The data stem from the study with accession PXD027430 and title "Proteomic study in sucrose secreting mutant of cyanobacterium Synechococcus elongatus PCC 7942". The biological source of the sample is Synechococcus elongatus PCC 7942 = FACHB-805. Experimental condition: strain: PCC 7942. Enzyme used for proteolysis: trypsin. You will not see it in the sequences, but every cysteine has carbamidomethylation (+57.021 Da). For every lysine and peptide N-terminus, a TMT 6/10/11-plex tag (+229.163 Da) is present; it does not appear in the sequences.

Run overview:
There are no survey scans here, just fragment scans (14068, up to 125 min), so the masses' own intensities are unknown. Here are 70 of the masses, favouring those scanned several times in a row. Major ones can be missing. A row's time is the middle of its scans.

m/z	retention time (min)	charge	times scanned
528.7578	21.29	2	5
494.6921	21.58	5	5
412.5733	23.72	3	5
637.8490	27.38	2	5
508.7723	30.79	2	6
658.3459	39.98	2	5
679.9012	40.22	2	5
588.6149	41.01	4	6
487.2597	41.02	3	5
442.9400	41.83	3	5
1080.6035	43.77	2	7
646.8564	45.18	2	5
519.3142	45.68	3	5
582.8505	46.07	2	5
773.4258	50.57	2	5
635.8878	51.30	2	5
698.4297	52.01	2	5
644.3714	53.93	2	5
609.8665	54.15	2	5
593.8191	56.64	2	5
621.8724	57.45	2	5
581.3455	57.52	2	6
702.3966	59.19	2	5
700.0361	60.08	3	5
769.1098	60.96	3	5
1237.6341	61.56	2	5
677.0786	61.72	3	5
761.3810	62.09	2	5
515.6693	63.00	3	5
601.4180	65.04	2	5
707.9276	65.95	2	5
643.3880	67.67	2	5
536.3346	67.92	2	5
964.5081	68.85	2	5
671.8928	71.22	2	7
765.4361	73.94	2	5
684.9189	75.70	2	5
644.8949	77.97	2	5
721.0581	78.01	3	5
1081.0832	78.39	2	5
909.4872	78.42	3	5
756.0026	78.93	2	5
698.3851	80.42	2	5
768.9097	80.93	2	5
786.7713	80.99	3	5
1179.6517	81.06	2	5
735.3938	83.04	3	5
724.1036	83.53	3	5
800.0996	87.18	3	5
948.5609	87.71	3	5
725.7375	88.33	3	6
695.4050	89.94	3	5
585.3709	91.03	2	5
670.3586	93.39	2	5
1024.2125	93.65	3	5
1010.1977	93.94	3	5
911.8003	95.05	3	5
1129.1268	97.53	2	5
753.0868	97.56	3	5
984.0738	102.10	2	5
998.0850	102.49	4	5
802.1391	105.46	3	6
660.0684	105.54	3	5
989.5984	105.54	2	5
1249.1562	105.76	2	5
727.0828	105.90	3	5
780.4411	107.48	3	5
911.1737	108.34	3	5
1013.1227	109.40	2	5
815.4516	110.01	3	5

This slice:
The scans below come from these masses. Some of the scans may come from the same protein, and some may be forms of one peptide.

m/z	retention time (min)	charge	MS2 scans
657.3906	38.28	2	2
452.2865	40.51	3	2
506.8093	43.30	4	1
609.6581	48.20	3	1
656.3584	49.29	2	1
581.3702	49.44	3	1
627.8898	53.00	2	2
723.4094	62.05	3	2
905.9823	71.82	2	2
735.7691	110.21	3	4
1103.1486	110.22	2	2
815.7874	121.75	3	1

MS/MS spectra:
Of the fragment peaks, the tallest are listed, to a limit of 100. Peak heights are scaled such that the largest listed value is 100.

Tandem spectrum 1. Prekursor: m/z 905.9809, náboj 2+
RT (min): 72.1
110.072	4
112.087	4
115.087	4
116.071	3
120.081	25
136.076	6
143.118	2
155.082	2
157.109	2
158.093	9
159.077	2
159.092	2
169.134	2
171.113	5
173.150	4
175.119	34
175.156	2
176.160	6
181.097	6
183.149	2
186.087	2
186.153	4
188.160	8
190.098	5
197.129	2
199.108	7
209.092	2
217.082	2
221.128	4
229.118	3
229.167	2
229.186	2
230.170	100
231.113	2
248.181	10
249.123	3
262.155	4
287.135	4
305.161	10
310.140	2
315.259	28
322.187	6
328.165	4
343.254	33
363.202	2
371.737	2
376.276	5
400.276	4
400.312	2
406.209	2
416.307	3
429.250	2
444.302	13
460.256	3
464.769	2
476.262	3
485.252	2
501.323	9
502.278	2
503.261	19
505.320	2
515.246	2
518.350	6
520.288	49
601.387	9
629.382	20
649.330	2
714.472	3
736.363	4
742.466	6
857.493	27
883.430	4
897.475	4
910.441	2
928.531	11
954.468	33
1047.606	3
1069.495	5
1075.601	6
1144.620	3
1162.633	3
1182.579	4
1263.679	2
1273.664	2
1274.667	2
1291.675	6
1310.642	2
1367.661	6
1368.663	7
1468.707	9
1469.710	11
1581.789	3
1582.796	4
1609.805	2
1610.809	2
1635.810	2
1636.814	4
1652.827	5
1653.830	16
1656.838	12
Fragment assignments:
y1 175.119
y2 322.187
y4 520.288
y5 649.330
y6 736.363
y7 883.430
y8 954.468
y9 1069.495
y10 1182.579
y11 1310.642
y12 1367.661
y13 1468.707
b1 343.254
b2 444.302
b3 501.323
b4 629.382
b5 742.466
b6 857.493
b7 928.531
b8 1075.601
b9 1162.633
b10 1291.675
y1-H2O 157.109
y1-NH3 158.093
y2-NH3 305.161
y3-NH3 406.209
y4-H2O 502.278
y4-NH3 503.261
b9-H2O 1144.620
b10-H2O 1273.664
a1 315.259
a2 416.307
a4 601.387
a5 714.472
a8 1047.606
a10 1263.679
precursor-NH3++ 897.475
internal TG 159.077
internal PT-CO 171.113
internal PT-H2O 181.097
internal GQ 186.087
internal PT 199.108
internal SE 217.082
internal TF-CO 221.128
internal LD 229.118
internal TF-H2O 231.113
internal TF 249.123
internal TGQ 287.135
imm R-NH3 112.087
imm F 120.081
tag ion 230.170
b10-H2O 13C 1274.667
y12 13C 1368.663
y13 13C 1469.710
Match: LTGQLDAFSEPTFR
P(correct): 0.99

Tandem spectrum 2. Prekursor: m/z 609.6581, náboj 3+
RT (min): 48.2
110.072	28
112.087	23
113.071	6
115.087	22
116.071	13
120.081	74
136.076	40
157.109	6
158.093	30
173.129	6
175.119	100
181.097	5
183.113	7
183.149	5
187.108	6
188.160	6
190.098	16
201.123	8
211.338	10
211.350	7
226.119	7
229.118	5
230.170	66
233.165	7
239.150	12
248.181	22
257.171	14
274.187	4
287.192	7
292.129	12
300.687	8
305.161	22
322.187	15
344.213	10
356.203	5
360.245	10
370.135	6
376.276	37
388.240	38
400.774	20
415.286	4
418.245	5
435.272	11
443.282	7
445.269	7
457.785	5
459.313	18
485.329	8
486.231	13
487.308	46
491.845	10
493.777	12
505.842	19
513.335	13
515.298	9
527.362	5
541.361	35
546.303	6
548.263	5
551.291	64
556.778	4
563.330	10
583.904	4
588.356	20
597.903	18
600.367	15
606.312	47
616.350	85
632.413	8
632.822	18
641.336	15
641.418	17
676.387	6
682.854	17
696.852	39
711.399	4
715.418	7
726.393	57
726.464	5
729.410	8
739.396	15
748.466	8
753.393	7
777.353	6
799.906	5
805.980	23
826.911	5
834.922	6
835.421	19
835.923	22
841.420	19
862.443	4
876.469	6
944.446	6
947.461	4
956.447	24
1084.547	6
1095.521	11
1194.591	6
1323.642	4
Fragment assignments:
y1 175.119
y2 322.187
y3 435.272
y4 563.330
y5 726.393
y6 841.420
y7 956.447
y8++ 556.778
y9++ 606.312
b1 287.192
b2 388.240
b3 487.308
b4 616.350
b5 715.418
b7++ 493.777
b8++ 551.291
b9++ 632.822
b10++ 696.852
b11++ 753.393
y1-H2O 157.109
y1-NH3 158.093
y2-NH3 305.161
y3-NH3 418.245
y4-NH3 546.303
y8-NH3 1095.521
y8-NH3++ 548.263
y9-NH3 1194.591
y10-NH3 1323.642
b8-NH3 1084.547
a2 360.245
a3 459.313
a4 588.356
internal TV-CO 173.129
internal TV-H2O 183.113
internal TV 201.123
internal VE 229.118
internal YQ 292.129
internal VRDD 486.231
imm R-NH3 112.087
imm F 120.081
imm Y 136.076
tag ion 230.170
Match: GTVEVRDDYQLFR
P(correct): 0.99

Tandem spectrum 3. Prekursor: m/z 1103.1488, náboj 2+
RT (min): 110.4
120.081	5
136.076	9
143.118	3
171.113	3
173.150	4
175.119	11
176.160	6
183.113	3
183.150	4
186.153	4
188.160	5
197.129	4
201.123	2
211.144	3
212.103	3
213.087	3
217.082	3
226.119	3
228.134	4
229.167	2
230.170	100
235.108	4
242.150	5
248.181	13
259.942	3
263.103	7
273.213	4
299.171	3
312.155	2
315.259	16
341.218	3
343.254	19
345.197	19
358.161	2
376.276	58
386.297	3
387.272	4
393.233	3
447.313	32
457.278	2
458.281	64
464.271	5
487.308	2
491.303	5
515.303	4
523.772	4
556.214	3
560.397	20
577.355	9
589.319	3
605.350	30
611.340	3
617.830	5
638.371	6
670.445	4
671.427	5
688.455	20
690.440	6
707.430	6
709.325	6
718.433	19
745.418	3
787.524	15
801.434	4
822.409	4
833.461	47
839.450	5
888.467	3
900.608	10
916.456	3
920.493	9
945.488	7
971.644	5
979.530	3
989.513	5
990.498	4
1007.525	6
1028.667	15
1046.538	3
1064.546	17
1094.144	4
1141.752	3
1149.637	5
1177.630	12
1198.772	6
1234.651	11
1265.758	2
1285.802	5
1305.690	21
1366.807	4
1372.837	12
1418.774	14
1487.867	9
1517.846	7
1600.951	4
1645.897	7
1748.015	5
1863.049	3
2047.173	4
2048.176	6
Fragment assignments:
y1 376.276
y2 447.313
y3 560.397
y4 688.455
y5 787.524
y6 900.608
y7 971.644
y8 1028.667
y9 1141.752
y10 1198.772
y11 1285.802
y12 1372.837
y13 1487.867
y14 1600.951
y15 1748.015
y16 1863.049
b1 343.254
b2 458.281
b3 605.350
b4 718.433
b5 833.461
b6 920.493
b7 1007.525
b8 1064.546
b9 1177.630
b10 1234.651
b11 1305.690
b12 1418.774
b13 1517.846
b14 1645.897
y4-H2O 670.445
y4-NH3 671.427
b7-H2O 989.513
b8-H2O 1046.538
a1 315.259
a3 577.355
a4 690.440
a7 979.530
a9 1149.637
precursor-H2O++ 1094.144
internal GL-CO 143.118
internal GL 171.113
internal VQ 228.134
internal DF-CO 235.108
internal QL 242.150
internal DF 263.103
internal GLGA 299.171
internal LVQ 341.218
imm F 120.081
tag ion 230.170
Match: IDFIDSSGLGALVQLAK
P(correct): 0.99

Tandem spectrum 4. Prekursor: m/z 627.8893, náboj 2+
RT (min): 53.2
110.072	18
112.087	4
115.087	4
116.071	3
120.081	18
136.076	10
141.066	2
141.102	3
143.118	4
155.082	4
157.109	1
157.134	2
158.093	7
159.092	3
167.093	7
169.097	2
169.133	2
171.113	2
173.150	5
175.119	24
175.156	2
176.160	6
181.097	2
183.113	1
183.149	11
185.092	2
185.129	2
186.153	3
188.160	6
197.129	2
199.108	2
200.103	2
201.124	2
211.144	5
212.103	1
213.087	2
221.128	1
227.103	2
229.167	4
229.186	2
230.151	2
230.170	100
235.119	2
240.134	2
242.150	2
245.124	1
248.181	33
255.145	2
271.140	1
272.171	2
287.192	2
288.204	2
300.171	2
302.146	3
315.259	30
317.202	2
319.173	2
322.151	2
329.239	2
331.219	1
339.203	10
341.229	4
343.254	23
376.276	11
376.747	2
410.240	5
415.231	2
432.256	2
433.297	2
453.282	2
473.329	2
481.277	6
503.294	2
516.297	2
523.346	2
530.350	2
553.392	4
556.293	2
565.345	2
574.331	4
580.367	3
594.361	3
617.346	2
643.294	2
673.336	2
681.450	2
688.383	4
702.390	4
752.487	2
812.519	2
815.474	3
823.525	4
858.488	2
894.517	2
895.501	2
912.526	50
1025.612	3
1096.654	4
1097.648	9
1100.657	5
Fragment assignments:
y1 175.119
y3 319.173
y4 432.256
y5 503.294
y6 574.331
y7 702.390
y8 815.474
y9 912.526
b1 343.254
b3 553.392
b4 681.450
b5 752.487
b6 823.525
y1-H2O 157.109
y1-NH3 158.093
y2-NH3 245.124
y3-NH3 302.146
y4-NH3 415.231
y9-H2O 894.517
y9-NH3 895.501
a1 315.259
internal AIG 242.150
internal QAA 271.140
internal PLQ 339.203
internal PLQA 410.240
internal PLQAA 481.277
internal PLQAAI 594.361
imm R-NH3 112.087
tag ion 230.170
Match: IPLQAAIGSR
P(correct): 0.99

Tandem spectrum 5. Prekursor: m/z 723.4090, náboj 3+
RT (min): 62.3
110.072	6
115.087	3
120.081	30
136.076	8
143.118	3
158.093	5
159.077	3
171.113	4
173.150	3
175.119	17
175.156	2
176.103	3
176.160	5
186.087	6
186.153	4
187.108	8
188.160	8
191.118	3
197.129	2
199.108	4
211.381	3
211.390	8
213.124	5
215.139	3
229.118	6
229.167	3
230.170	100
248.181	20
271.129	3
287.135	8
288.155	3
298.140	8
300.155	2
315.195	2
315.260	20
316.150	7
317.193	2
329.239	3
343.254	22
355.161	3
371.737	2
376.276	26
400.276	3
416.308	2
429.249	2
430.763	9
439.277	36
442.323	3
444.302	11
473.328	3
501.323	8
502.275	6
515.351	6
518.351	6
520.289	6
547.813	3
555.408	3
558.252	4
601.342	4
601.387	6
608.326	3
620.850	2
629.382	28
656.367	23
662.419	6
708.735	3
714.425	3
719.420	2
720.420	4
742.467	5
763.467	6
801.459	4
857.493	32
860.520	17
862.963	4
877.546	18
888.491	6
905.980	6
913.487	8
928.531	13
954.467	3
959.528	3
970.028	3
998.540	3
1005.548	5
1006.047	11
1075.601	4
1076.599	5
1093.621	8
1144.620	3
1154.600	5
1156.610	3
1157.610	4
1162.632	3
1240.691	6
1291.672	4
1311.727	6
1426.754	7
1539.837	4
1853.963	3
Compared with scan 1, this peptide measures about 357.26 Da heavier. Recurring here: scan 1's b3, b4, b5, b6, b7, b8, b9 and b10. Shifted by that mass: that scan's y4 to 877.546 (y5 here), y6 to 1093.621 (y7 here), y7 to 1240.691 (y8 here), y8 to 1311.727 (y9 here), y9 to 1426.754 (y10 here).
Fragment assignments:
y1 376.276
y5 877.546
y5++ 439.277
y7 1093.621
y8 1240.691
y8++ 620.850
y9 1311.727
y9++ 656.367
y10 1426.754
y11 1539.837
y13++ 862.963
y14++ 913.487
b1 343.254
b2 444.302
b3 501.323
b4 629.382
b5 742.467
b6 857.493
b7 928.531
b8 1075.601
b9 1162.632
b10 1291.672
y2-NH3 515.351
y3-NH3 662.419
y4-NH3 763.467
y5-NH3 860.520
y5-NH3++ 430.763
y7-NH3 1076.599
b9-H2O 1144.620
a1 315.260
a2 416.308
a3 473.328
a4 601.387
internal GQ-CO 158.093
internal TG 159.077
internal PT-CO 171.113
internal GQ 186.087
internal PT 199.108
internal LD 229.118
internal TGQ 287.135
internal LDA 300.155
internal PTFR 502.275
imm F 120.081
tag ion 230.170
Match: LTGQLDAFSEPTFRK
P(correct): 0.99

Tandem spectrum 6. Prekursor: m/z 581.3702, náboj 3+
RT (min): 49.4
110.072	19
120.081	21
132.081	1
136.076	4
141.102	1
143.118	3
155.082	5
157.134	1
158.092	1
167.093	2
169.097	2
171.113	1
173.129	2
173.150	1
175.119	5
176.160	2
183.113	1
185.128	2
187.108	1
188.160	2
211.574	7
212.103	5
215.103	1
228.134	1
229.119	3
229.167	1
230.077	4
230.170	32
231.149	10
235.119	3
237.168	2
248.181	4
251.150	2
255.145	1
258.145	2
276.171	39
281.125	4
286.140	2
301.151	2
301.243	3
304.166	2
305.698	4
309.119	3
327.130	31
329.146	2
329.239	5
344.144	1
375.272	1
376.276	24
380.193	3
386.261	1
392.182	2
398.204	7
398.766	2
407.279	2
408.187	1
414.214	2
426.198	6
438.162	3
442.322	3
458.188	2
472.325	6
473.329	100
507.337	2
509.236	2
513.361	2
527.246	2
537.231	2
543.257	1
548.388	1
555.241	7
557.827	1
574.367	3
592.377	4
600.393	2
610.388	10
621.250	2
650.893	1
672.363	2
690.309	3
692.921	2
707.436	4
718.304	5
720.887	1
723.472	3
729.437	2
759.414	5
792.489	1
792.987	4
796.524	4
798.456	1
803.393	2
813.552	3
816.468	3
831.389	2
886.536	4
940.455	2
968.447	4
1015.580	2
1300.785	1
Fragment assignments:
y1 376.276
y5 813.552
y5++ 407.279
y7++ 507.337
y10 1300.785
y10++ 650.893
y11++ 707.436
b1 329.239
b2 442.322
b3 513.361
b4 600.393
b5 729.437
b6 816.468
y5-NH3 796.524
y5-NH3++ 398.766
b6-H2O 798.456
a1 301.243
tag ion 230.170
Match: VIASESIPALRK
P(correct): 0.90

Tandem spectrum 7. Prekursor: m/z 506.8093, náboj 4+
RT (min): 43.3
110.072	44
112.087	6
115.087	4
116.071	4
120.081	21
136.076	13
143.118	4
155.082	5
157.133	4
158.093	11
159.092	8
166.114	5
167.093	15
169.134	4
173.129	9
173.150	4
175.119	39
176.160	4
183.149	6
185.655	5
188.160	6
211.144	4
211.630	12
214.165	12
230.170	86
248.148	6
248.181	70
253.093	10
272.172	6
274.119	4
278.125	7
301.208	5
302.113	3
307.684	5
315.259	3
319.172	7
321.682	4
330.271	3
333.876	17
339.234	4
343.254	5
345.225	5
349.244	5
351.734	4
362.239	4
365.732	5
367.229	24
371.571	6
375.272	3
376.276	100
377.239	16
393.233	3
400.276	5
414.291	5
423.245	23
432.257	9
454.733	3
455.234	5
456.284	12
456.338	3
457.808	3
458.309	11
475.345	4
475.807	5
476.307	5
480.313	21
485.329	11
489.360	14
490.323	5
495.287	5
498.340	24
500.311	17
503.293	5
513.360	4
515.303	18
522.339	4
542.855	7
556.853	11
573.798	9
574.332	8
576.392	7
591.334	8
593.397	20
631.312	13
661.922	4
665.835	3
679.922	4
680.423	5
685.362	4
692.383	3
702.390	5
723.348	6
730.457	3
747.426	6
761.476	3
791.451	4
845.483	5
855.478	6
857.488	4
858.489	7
Relative to scan 4, this peptide measures about 769.44 Da heavier. Recurring here: that scan's y1, y3, y4, y5, y6 and y7.
Fragment assignments:
y1 175.119
y3 319.172
y4 432.257
y5 503.293
y6 574.332
y7 702.390
b1 367.229
b2 495.287
b2++ 248.148
b3++ 321.682
b4++ 500.311
b4+++ 333.876
b5++ 556.853
b5+++ 371.571
b7++ 661.922
b9++ 761.476
y1-NH3 158.093
y7-NH3 685.362
a1 339.234
imm H 110.072
imm R-NH3 112.087
imm F 120.081
tag ion 230.170
Match: HQFKIPLQAAIGSR
P(correct): 0.99

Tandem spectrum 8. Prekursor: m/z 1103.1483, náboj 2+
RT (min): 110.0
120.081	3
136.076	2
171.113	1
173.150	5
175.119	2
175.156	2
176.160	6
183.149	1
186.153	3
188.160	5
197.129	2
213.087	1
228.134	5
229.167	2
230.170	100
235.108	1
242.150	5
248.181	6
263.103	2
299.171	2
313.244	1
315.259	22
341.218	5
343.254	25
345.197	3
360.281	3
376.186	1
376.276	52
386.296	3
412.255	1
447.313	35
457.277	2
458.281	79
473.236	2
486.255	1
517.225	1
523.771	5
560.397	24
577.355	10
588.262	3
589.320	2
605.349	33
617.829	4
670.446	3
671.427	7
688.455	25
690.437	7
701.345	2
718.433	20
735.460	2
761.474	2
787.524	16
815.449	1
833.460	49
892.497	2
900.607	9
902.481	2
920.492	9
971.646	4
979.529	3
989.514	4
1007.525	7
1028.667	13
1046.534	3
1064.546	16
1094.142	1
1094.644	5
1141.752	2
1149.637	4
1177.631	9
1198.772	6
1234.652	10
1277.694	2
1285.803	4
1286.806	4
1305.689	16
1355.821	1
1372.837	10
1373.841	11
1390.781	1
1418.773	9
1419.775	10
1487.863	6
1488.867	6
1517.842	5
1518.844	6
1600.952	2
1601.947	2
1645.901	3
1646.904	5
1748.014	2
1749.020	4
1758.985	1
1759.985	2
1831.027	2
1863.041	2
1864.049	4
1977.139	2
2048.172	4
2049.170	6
The same precursor as scan 3 and at about the same time. The peaks in common include scan 3's y9, y10, y11, y12, y13, y14, y15 and y16.
Fragment assignments:
y1 376.276
y2 447.313
y3 560.397
y4 688.455
y5 787.524
y6 900.607
y7 971.646
y8 1028.667
y9 1141.752
y10 1198.772
y11 1285.803
y12 1372.837
y13 1487.863
y14 1600.952
y15 1748.014
y16 1863.041
b1 343.254
b2 458.281
b3 605.349
b4 718.433
b5 833.460
b6 920.492
b7 1007.525
b8 1064.546
b9 1177.631
b10 1234.652
b11 1305.689
b12 1418.773
b13 1517.842
b14 1645.901
b15 1758.985
y4-H2O 670.446
y4-NH3 671.427
y12-NH3 1355.821
b5-H2O 815.449
b6-H2O 902.481
b7-H2O 989.514
b8-H2O 1046.534
a1 315.259
a3 577.355
a4 690.437
a6 892.497
a7 979.529
a9 1149.637
a11 1277.694
a12 1390.781
precursor-H2O++ 1094.142
precursor-NH3++ 1094.644
internal GL 171.113
internal VQ 228.134
internal DF-CO 235.108
internal QL 242.150
internal DF 263.103
internal GLGA 299.171
internal LVQ 341.218
internal DFI 376.186
internal ALVQ 412.255
imm F 120.081
tag ion 230.170
y11 13C 1286.806
y12 13C 1373.841
b12 13C 1419.775
y13 13C 1488.867
b13 13C 1518.844
y14 13C 1601.947
b14 13C 1646.904
y15 13C 1749.020
b15 13C 1759.985
y16 13C 1864.049
Match: IDFIDSSGLGALVQLAK
P(correct): 0.99

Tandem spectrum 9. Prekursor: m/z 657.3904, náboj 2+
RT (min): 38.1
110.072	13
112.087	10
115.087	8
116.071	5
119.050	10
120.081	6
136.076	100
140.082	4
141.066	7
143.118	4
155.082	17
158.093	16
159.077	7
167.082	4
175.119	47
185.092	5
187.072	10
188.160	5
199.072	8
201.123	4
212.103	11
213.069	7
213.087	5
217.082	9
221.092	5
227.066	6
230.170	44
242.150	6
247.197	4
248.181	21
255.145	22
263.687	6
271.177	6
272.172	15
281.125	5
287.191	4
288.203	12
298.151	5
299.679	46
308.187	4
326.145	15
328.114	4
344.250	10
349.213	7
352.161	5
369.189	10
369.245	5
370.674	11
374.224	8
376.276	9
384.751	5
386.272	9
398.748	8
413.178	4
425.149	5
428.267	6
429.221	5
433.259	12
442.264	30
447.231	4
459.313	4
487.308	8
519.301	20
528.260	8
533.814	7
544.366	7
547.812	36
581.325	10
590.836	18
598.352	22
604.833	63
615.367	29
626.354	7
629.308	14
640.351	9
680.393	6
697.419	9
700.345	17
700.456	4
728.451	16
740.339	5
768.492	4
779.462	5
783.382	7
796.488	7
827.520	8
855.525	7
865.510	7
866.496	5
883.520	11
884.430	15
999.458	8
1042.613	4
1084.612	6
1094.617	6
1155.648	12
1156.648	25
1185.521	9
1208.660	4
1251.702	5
Fragment assignments:
y1 175.119
y2 272.172
b1 287.191
b2 374.224
b3 487.308
b4 615.367
b5 728.451
b6 827.520
b8 1042.613
y1-NH3 158.093
y2-NH3 255.145
y3-NH3 369.189
a3 459.313
a5 700.456
imm R-NH3 112.087
tag ion 230.170
Match: GSLQIVTNPR
P(correct): 0.99

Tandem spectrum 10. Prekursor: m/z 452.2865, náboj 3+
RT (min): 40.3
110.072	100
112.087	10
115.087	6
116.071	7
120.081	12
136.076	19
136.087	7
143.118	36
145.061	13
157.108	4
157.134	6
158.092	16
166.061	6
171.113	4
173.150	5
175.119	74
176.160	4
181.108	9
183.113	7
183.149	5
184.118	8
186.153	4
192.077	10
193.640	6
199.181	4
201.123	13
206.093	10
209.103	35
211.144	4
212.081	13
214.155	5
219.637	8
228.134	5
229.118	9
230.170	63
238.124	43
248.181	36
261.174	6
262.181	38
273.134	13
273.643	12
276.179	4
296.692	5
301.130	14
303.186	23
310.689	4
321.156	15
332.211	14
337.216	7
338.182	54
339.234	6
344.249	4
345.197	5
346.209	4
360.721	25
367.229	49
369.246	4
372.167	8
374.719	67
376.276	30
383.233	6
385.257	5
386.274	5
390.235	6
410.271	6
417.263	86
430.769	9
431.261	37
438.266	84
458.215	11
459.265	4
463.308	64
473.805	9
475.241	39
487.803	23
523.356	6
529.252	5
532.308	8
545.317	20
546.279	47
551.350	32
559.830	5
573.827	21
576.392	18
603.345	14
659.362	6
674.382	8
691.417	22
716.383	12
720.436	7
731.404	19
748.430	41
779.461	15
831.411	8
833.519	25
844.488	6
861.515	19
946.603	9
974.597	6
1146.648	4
Fragment assignments:
y1 376.276
y2 463.308
y3 576.392
y4 691.417
y4++ 346.209
b1 367.229
b1++ 184.118
b2 438.266
b2++ 219.637
b3 551.350
b3++ 276.179
b5 779.461
b5++ 390.235
a1 339.234
a2 410.271
a3 523.356
imm H 110.072
tag ion 230.170
Match: HAILDLSK
P(correct): 0.99

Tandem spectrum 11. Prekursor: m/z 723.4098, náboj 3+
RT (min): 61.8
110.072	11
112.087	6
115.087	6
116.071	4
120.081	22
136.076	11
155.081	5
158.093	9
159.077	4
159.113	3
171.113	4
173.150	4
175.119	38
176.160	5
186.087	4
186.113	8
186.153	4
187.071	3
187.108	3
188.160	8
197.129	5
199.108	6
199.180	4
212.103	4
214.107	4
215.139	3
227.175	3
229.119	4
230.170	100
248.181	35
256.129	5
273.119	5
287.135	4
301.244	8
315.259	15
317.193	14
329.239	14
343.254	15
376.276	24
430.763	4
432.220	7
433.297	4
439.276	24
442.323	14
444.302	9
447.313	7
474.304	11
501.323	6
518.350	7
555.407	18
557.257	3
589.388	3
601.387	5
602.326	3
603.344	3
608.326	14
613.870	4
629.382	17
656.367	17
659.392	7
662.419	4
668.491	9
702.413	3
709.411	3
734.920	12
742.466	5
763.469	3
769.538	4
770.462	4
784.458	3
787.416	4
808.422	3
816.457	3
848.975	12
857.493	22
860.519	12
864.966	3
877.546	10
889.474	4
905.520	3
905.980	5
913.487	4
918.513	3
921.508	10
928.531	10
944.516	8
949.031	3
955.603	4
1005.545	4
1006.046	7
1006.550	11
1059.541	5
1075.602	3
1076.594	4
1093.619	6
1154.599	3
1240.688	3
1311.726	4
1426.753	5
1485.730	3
The same precursor as scan 5 and at about the same time. Recurring here: scan 5's y5, y5++, y7, y8, y9, y9++, y10 and y14++.
Fragment assignments:
y1 376.276
y5 877.546
y5++ 439.276
y7 1093.619
y8 1240.688
y9 1311.726
y9++ 656.367
y10 1426.753
y14++ 913.487
b1 343.254
b2 444.302
b3 501.323
b4 629.382
b5 742.466
b6 857.493
b7 928.531
b8 1075.602
y3-NH3 662.419
y4-NH3 763.469
y5-NH3 860.519
y5-NH3++ 430.763
y7-NH3 1076.594
a1 315.259
a4 601.387
internal TGQ 287.135
imm R-NH3 112.087
imm F 120.081
tag ion 230.170
Match: LTGQLDAFSEPTFRK
P(correct): 0.99
Likely also present: VLLITADRDQNVELSVR, 3+, precursor 724.08. Ions: y1 175.119, b2 442.323, y4 474.304, b3 555.407, y5 603.344, b4 668.491, y6 702.413, b5 769.538, y7 816.457, y8 944.516, b7 955.603, y9 1059.541

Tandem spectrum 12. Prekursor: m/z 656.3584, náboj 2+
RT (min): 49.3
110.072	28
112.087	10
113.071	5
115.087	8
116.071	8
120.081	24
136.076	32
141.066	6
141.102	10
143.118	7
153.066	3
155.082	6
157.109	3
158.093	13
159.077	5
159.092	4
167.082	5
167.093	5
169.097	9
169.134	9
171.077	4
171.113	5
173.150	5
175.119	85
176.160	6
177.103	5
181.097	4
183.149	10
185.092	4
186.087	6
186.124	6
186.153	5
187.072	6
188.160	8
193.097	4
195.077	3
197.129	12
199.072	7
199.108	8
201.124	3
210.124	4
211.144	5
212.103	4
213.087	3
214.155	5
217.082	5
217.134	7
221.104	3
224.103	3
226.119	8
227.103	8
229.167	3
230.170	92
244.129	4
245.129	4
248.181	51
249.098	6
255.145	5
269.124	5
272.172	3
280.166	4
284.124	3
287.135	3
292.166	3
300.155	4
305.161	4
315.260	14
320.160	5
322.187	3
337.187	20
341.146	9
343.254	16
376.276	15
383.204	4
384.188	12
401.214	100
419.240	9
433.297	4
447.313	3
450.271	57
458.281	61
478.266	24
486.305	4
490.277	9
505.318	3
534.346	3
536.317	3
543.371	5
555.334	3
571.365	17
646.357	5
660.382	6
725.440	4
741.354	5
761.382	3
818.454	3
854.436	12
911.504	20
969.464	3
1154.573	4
Fragment assignments:
y1 175.119
y3 401.214
y7 741.354
y8 854.436
y9 969.464
b1 343.254
b2 458.281
b3 571.365
b5 725.440
b7 911.504
y1-H2O 157.109
y1-NH3 158.093
y2-NH3 287.135
y3-H2O 383.204
y3-NH3 384.188
a1 315.260
a3 543.371
internal PGA 226.119
internal ADP 284.124
internal PGAD 341.146
imm R-NH3 112.087
tag ion 230.170
Match: IDLPGADPER
P(correct): 0.99

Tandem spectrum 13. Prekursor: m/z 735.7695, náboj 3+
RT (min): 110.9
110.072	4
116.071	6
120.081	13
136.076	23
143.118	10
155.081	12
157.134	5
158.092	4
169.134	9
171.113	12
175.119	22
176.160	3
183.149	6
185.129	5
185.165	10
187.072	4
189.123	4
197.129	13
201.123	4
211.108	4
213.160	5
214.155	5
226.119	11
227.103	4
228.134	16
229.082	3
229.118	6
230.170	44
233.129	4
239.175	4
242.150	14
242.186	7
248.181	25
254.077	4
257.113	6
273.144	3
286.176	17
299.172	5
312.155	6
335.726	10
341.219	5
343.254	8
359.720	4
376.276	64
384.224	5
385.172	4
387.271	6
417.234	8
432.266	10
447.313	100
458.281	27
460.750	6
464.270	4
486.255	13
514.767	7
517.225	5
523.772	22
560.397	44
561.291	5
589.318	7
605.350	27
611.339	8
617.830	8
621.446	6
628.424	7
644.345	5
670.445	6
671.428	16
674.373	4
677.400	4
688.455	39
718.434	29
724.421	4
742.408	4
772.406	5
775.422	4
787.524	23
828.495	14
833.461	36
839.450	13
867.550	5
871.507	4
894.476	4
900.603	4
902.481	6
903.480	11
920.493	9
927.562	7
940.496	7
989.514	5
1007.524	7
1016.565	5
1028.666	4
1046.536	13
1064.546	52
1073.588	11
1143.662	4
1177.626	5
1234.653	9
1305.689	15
The same neutral mass as scan 3, at another charge and at about the same time. Recurring here: that scan's b11, y1, y2, y3, y4, y5, y6 and y8.
Fragment assignments:
y1 376.276
y2 447.313
y3 560.397
y4 688.455
y5 787.524
y6 900.603
y8 1028.666
b1 343.254
b2 458.281
b3 605.350
b4 718.434
b5 833.461
b6 920.493
b7 1007.524
b8 1064.546
b9 1177.626
b10 1234.653
b11 1305.689
y4-H2O 670.445
y4-NH3 671.428
b6-H2O 902.481
b7-H2O 989.514
b8-H2O 1046.536
internal GL-CO 143.118
internal AL-CO 157.134
internal GL 171.113
internal AL 185.129
internal LV-CO 185.165
internal ID-CO 201.123
internal LV 213.160
internal QL-CO 214.155
internal VQ 228.134
internal ID 229.118
internal QL 242.150
internal GLGA 299.172
internal LVQ 341.219
imm F 120.081
tag ion 230.170
Match: IDFIDSSGLGALVQLAK
P(correct): 0.99

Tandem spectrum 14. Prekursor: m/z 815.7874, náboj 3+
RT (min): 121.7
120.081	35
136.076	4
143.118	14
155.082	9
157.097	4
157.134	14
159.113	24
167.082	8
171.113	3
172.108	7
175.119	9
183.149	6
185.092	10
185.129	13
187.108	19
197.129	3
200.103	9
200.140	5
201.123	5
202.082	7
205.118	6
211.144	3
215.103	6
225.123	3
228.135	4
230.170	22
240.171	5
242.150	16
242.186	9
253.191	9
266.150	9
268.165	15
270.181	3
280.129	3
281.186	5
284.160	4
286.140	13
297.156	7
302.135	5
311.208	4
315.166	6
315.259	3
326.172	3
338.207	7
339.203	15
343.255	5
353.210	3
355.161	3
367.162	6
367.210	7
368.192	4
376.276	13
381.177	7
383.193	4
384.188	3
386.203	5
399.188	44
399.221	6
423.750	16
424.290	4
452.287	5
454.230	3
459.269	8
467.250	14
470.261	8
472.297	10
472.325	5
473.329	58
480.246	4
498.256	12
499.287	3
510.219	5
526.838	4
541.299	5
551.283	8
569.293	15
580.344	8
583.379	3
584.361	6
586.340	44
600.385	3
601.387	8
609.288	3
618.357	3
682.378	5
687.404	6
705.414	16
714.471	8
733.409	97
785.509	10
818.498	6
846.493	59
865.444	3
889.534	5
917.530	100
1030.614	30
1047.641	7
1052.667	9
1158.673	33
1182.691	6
Fragment assignments:
y2 205.118
b1 343.255
b2 472.297
b3 586.340
b4 733.409
b5 846.493
b6 917.530
b7 1030.614
b8 1158.673
y2-H2O 187.108
a1 315.259
a4 705.414
a5 818.498
a6 889.534
internal PSV-H2O 266.150
internal PSV 284.160
internal DVA 286.140
internal LSN-H2O 297.156
internal SVD 302.135
internal LSN 315.166
internal LQP 339.203
internal ALSN 386.203
internal PSVD 399.188
internal DVAL 399.221
internal PSVDV 498.256
internal PSVDVA 569.293
imm F 120.081
tag ion 230.170
Match: LENFLALQPSVDVALSNISVS
P(correct): 0.90

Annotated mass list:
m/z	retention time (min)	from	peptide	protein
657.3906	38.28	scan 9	GSLQIVTNPR	Anti-sigma factor antagonist (Q31LB8)
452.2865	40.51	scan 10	HAILDLSK	Anti-sigma factor antagonist (Q31LB8)
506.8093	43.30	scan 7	HQFKIPLQAAIGSR	lepA
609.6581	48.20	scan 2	GTVEVRDDYQLFR	Anti-sigma factor antagonist (Q31LB8)
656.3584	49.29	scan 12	IDLPGADPER	lepA
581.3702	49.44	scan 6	VIASESIPALRK	lepA
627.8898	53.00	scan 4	IPLQAAIGSR	lepA
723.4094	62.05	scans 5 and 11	LTGQLDAFSEPTFRK	Anti-sigma factor antagonist (Q31LB8)
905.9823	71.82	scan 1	LTGQLDAFSEPTFR	Anti-sigma factor antagonist (Q31LB8)
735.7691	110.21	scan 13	IDFIDSSGLGALVQLAK	Anti-sigma factor antagonist (Q31LB8)
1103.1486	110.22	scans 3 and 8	IDFIDSSGLGALVQLAK	Anti-sigma factor antagonist (Q31LB8)
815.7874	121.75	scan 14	LENFLALQPSVDVALSNISVS	Anti-sigma factor antagonist (Q31LB8)

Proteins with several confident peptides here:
- Scans 1, 2, 3, 5, 8, 9, 10, 11, 13 and 14: 7 peptides of Anti-sigma factor antagonist (Synpcc7942_2121, Q31LB8). These scans cover residues 21-48, 60-84, 91-100 and 110-130 of its 130 residues.
- Scans 4, 6, 7 and 12: 4 peptides of Elongation factor 4 (lepA, Q31R08). These scans cover residues 138-147 and 528-553 of its 604 residues.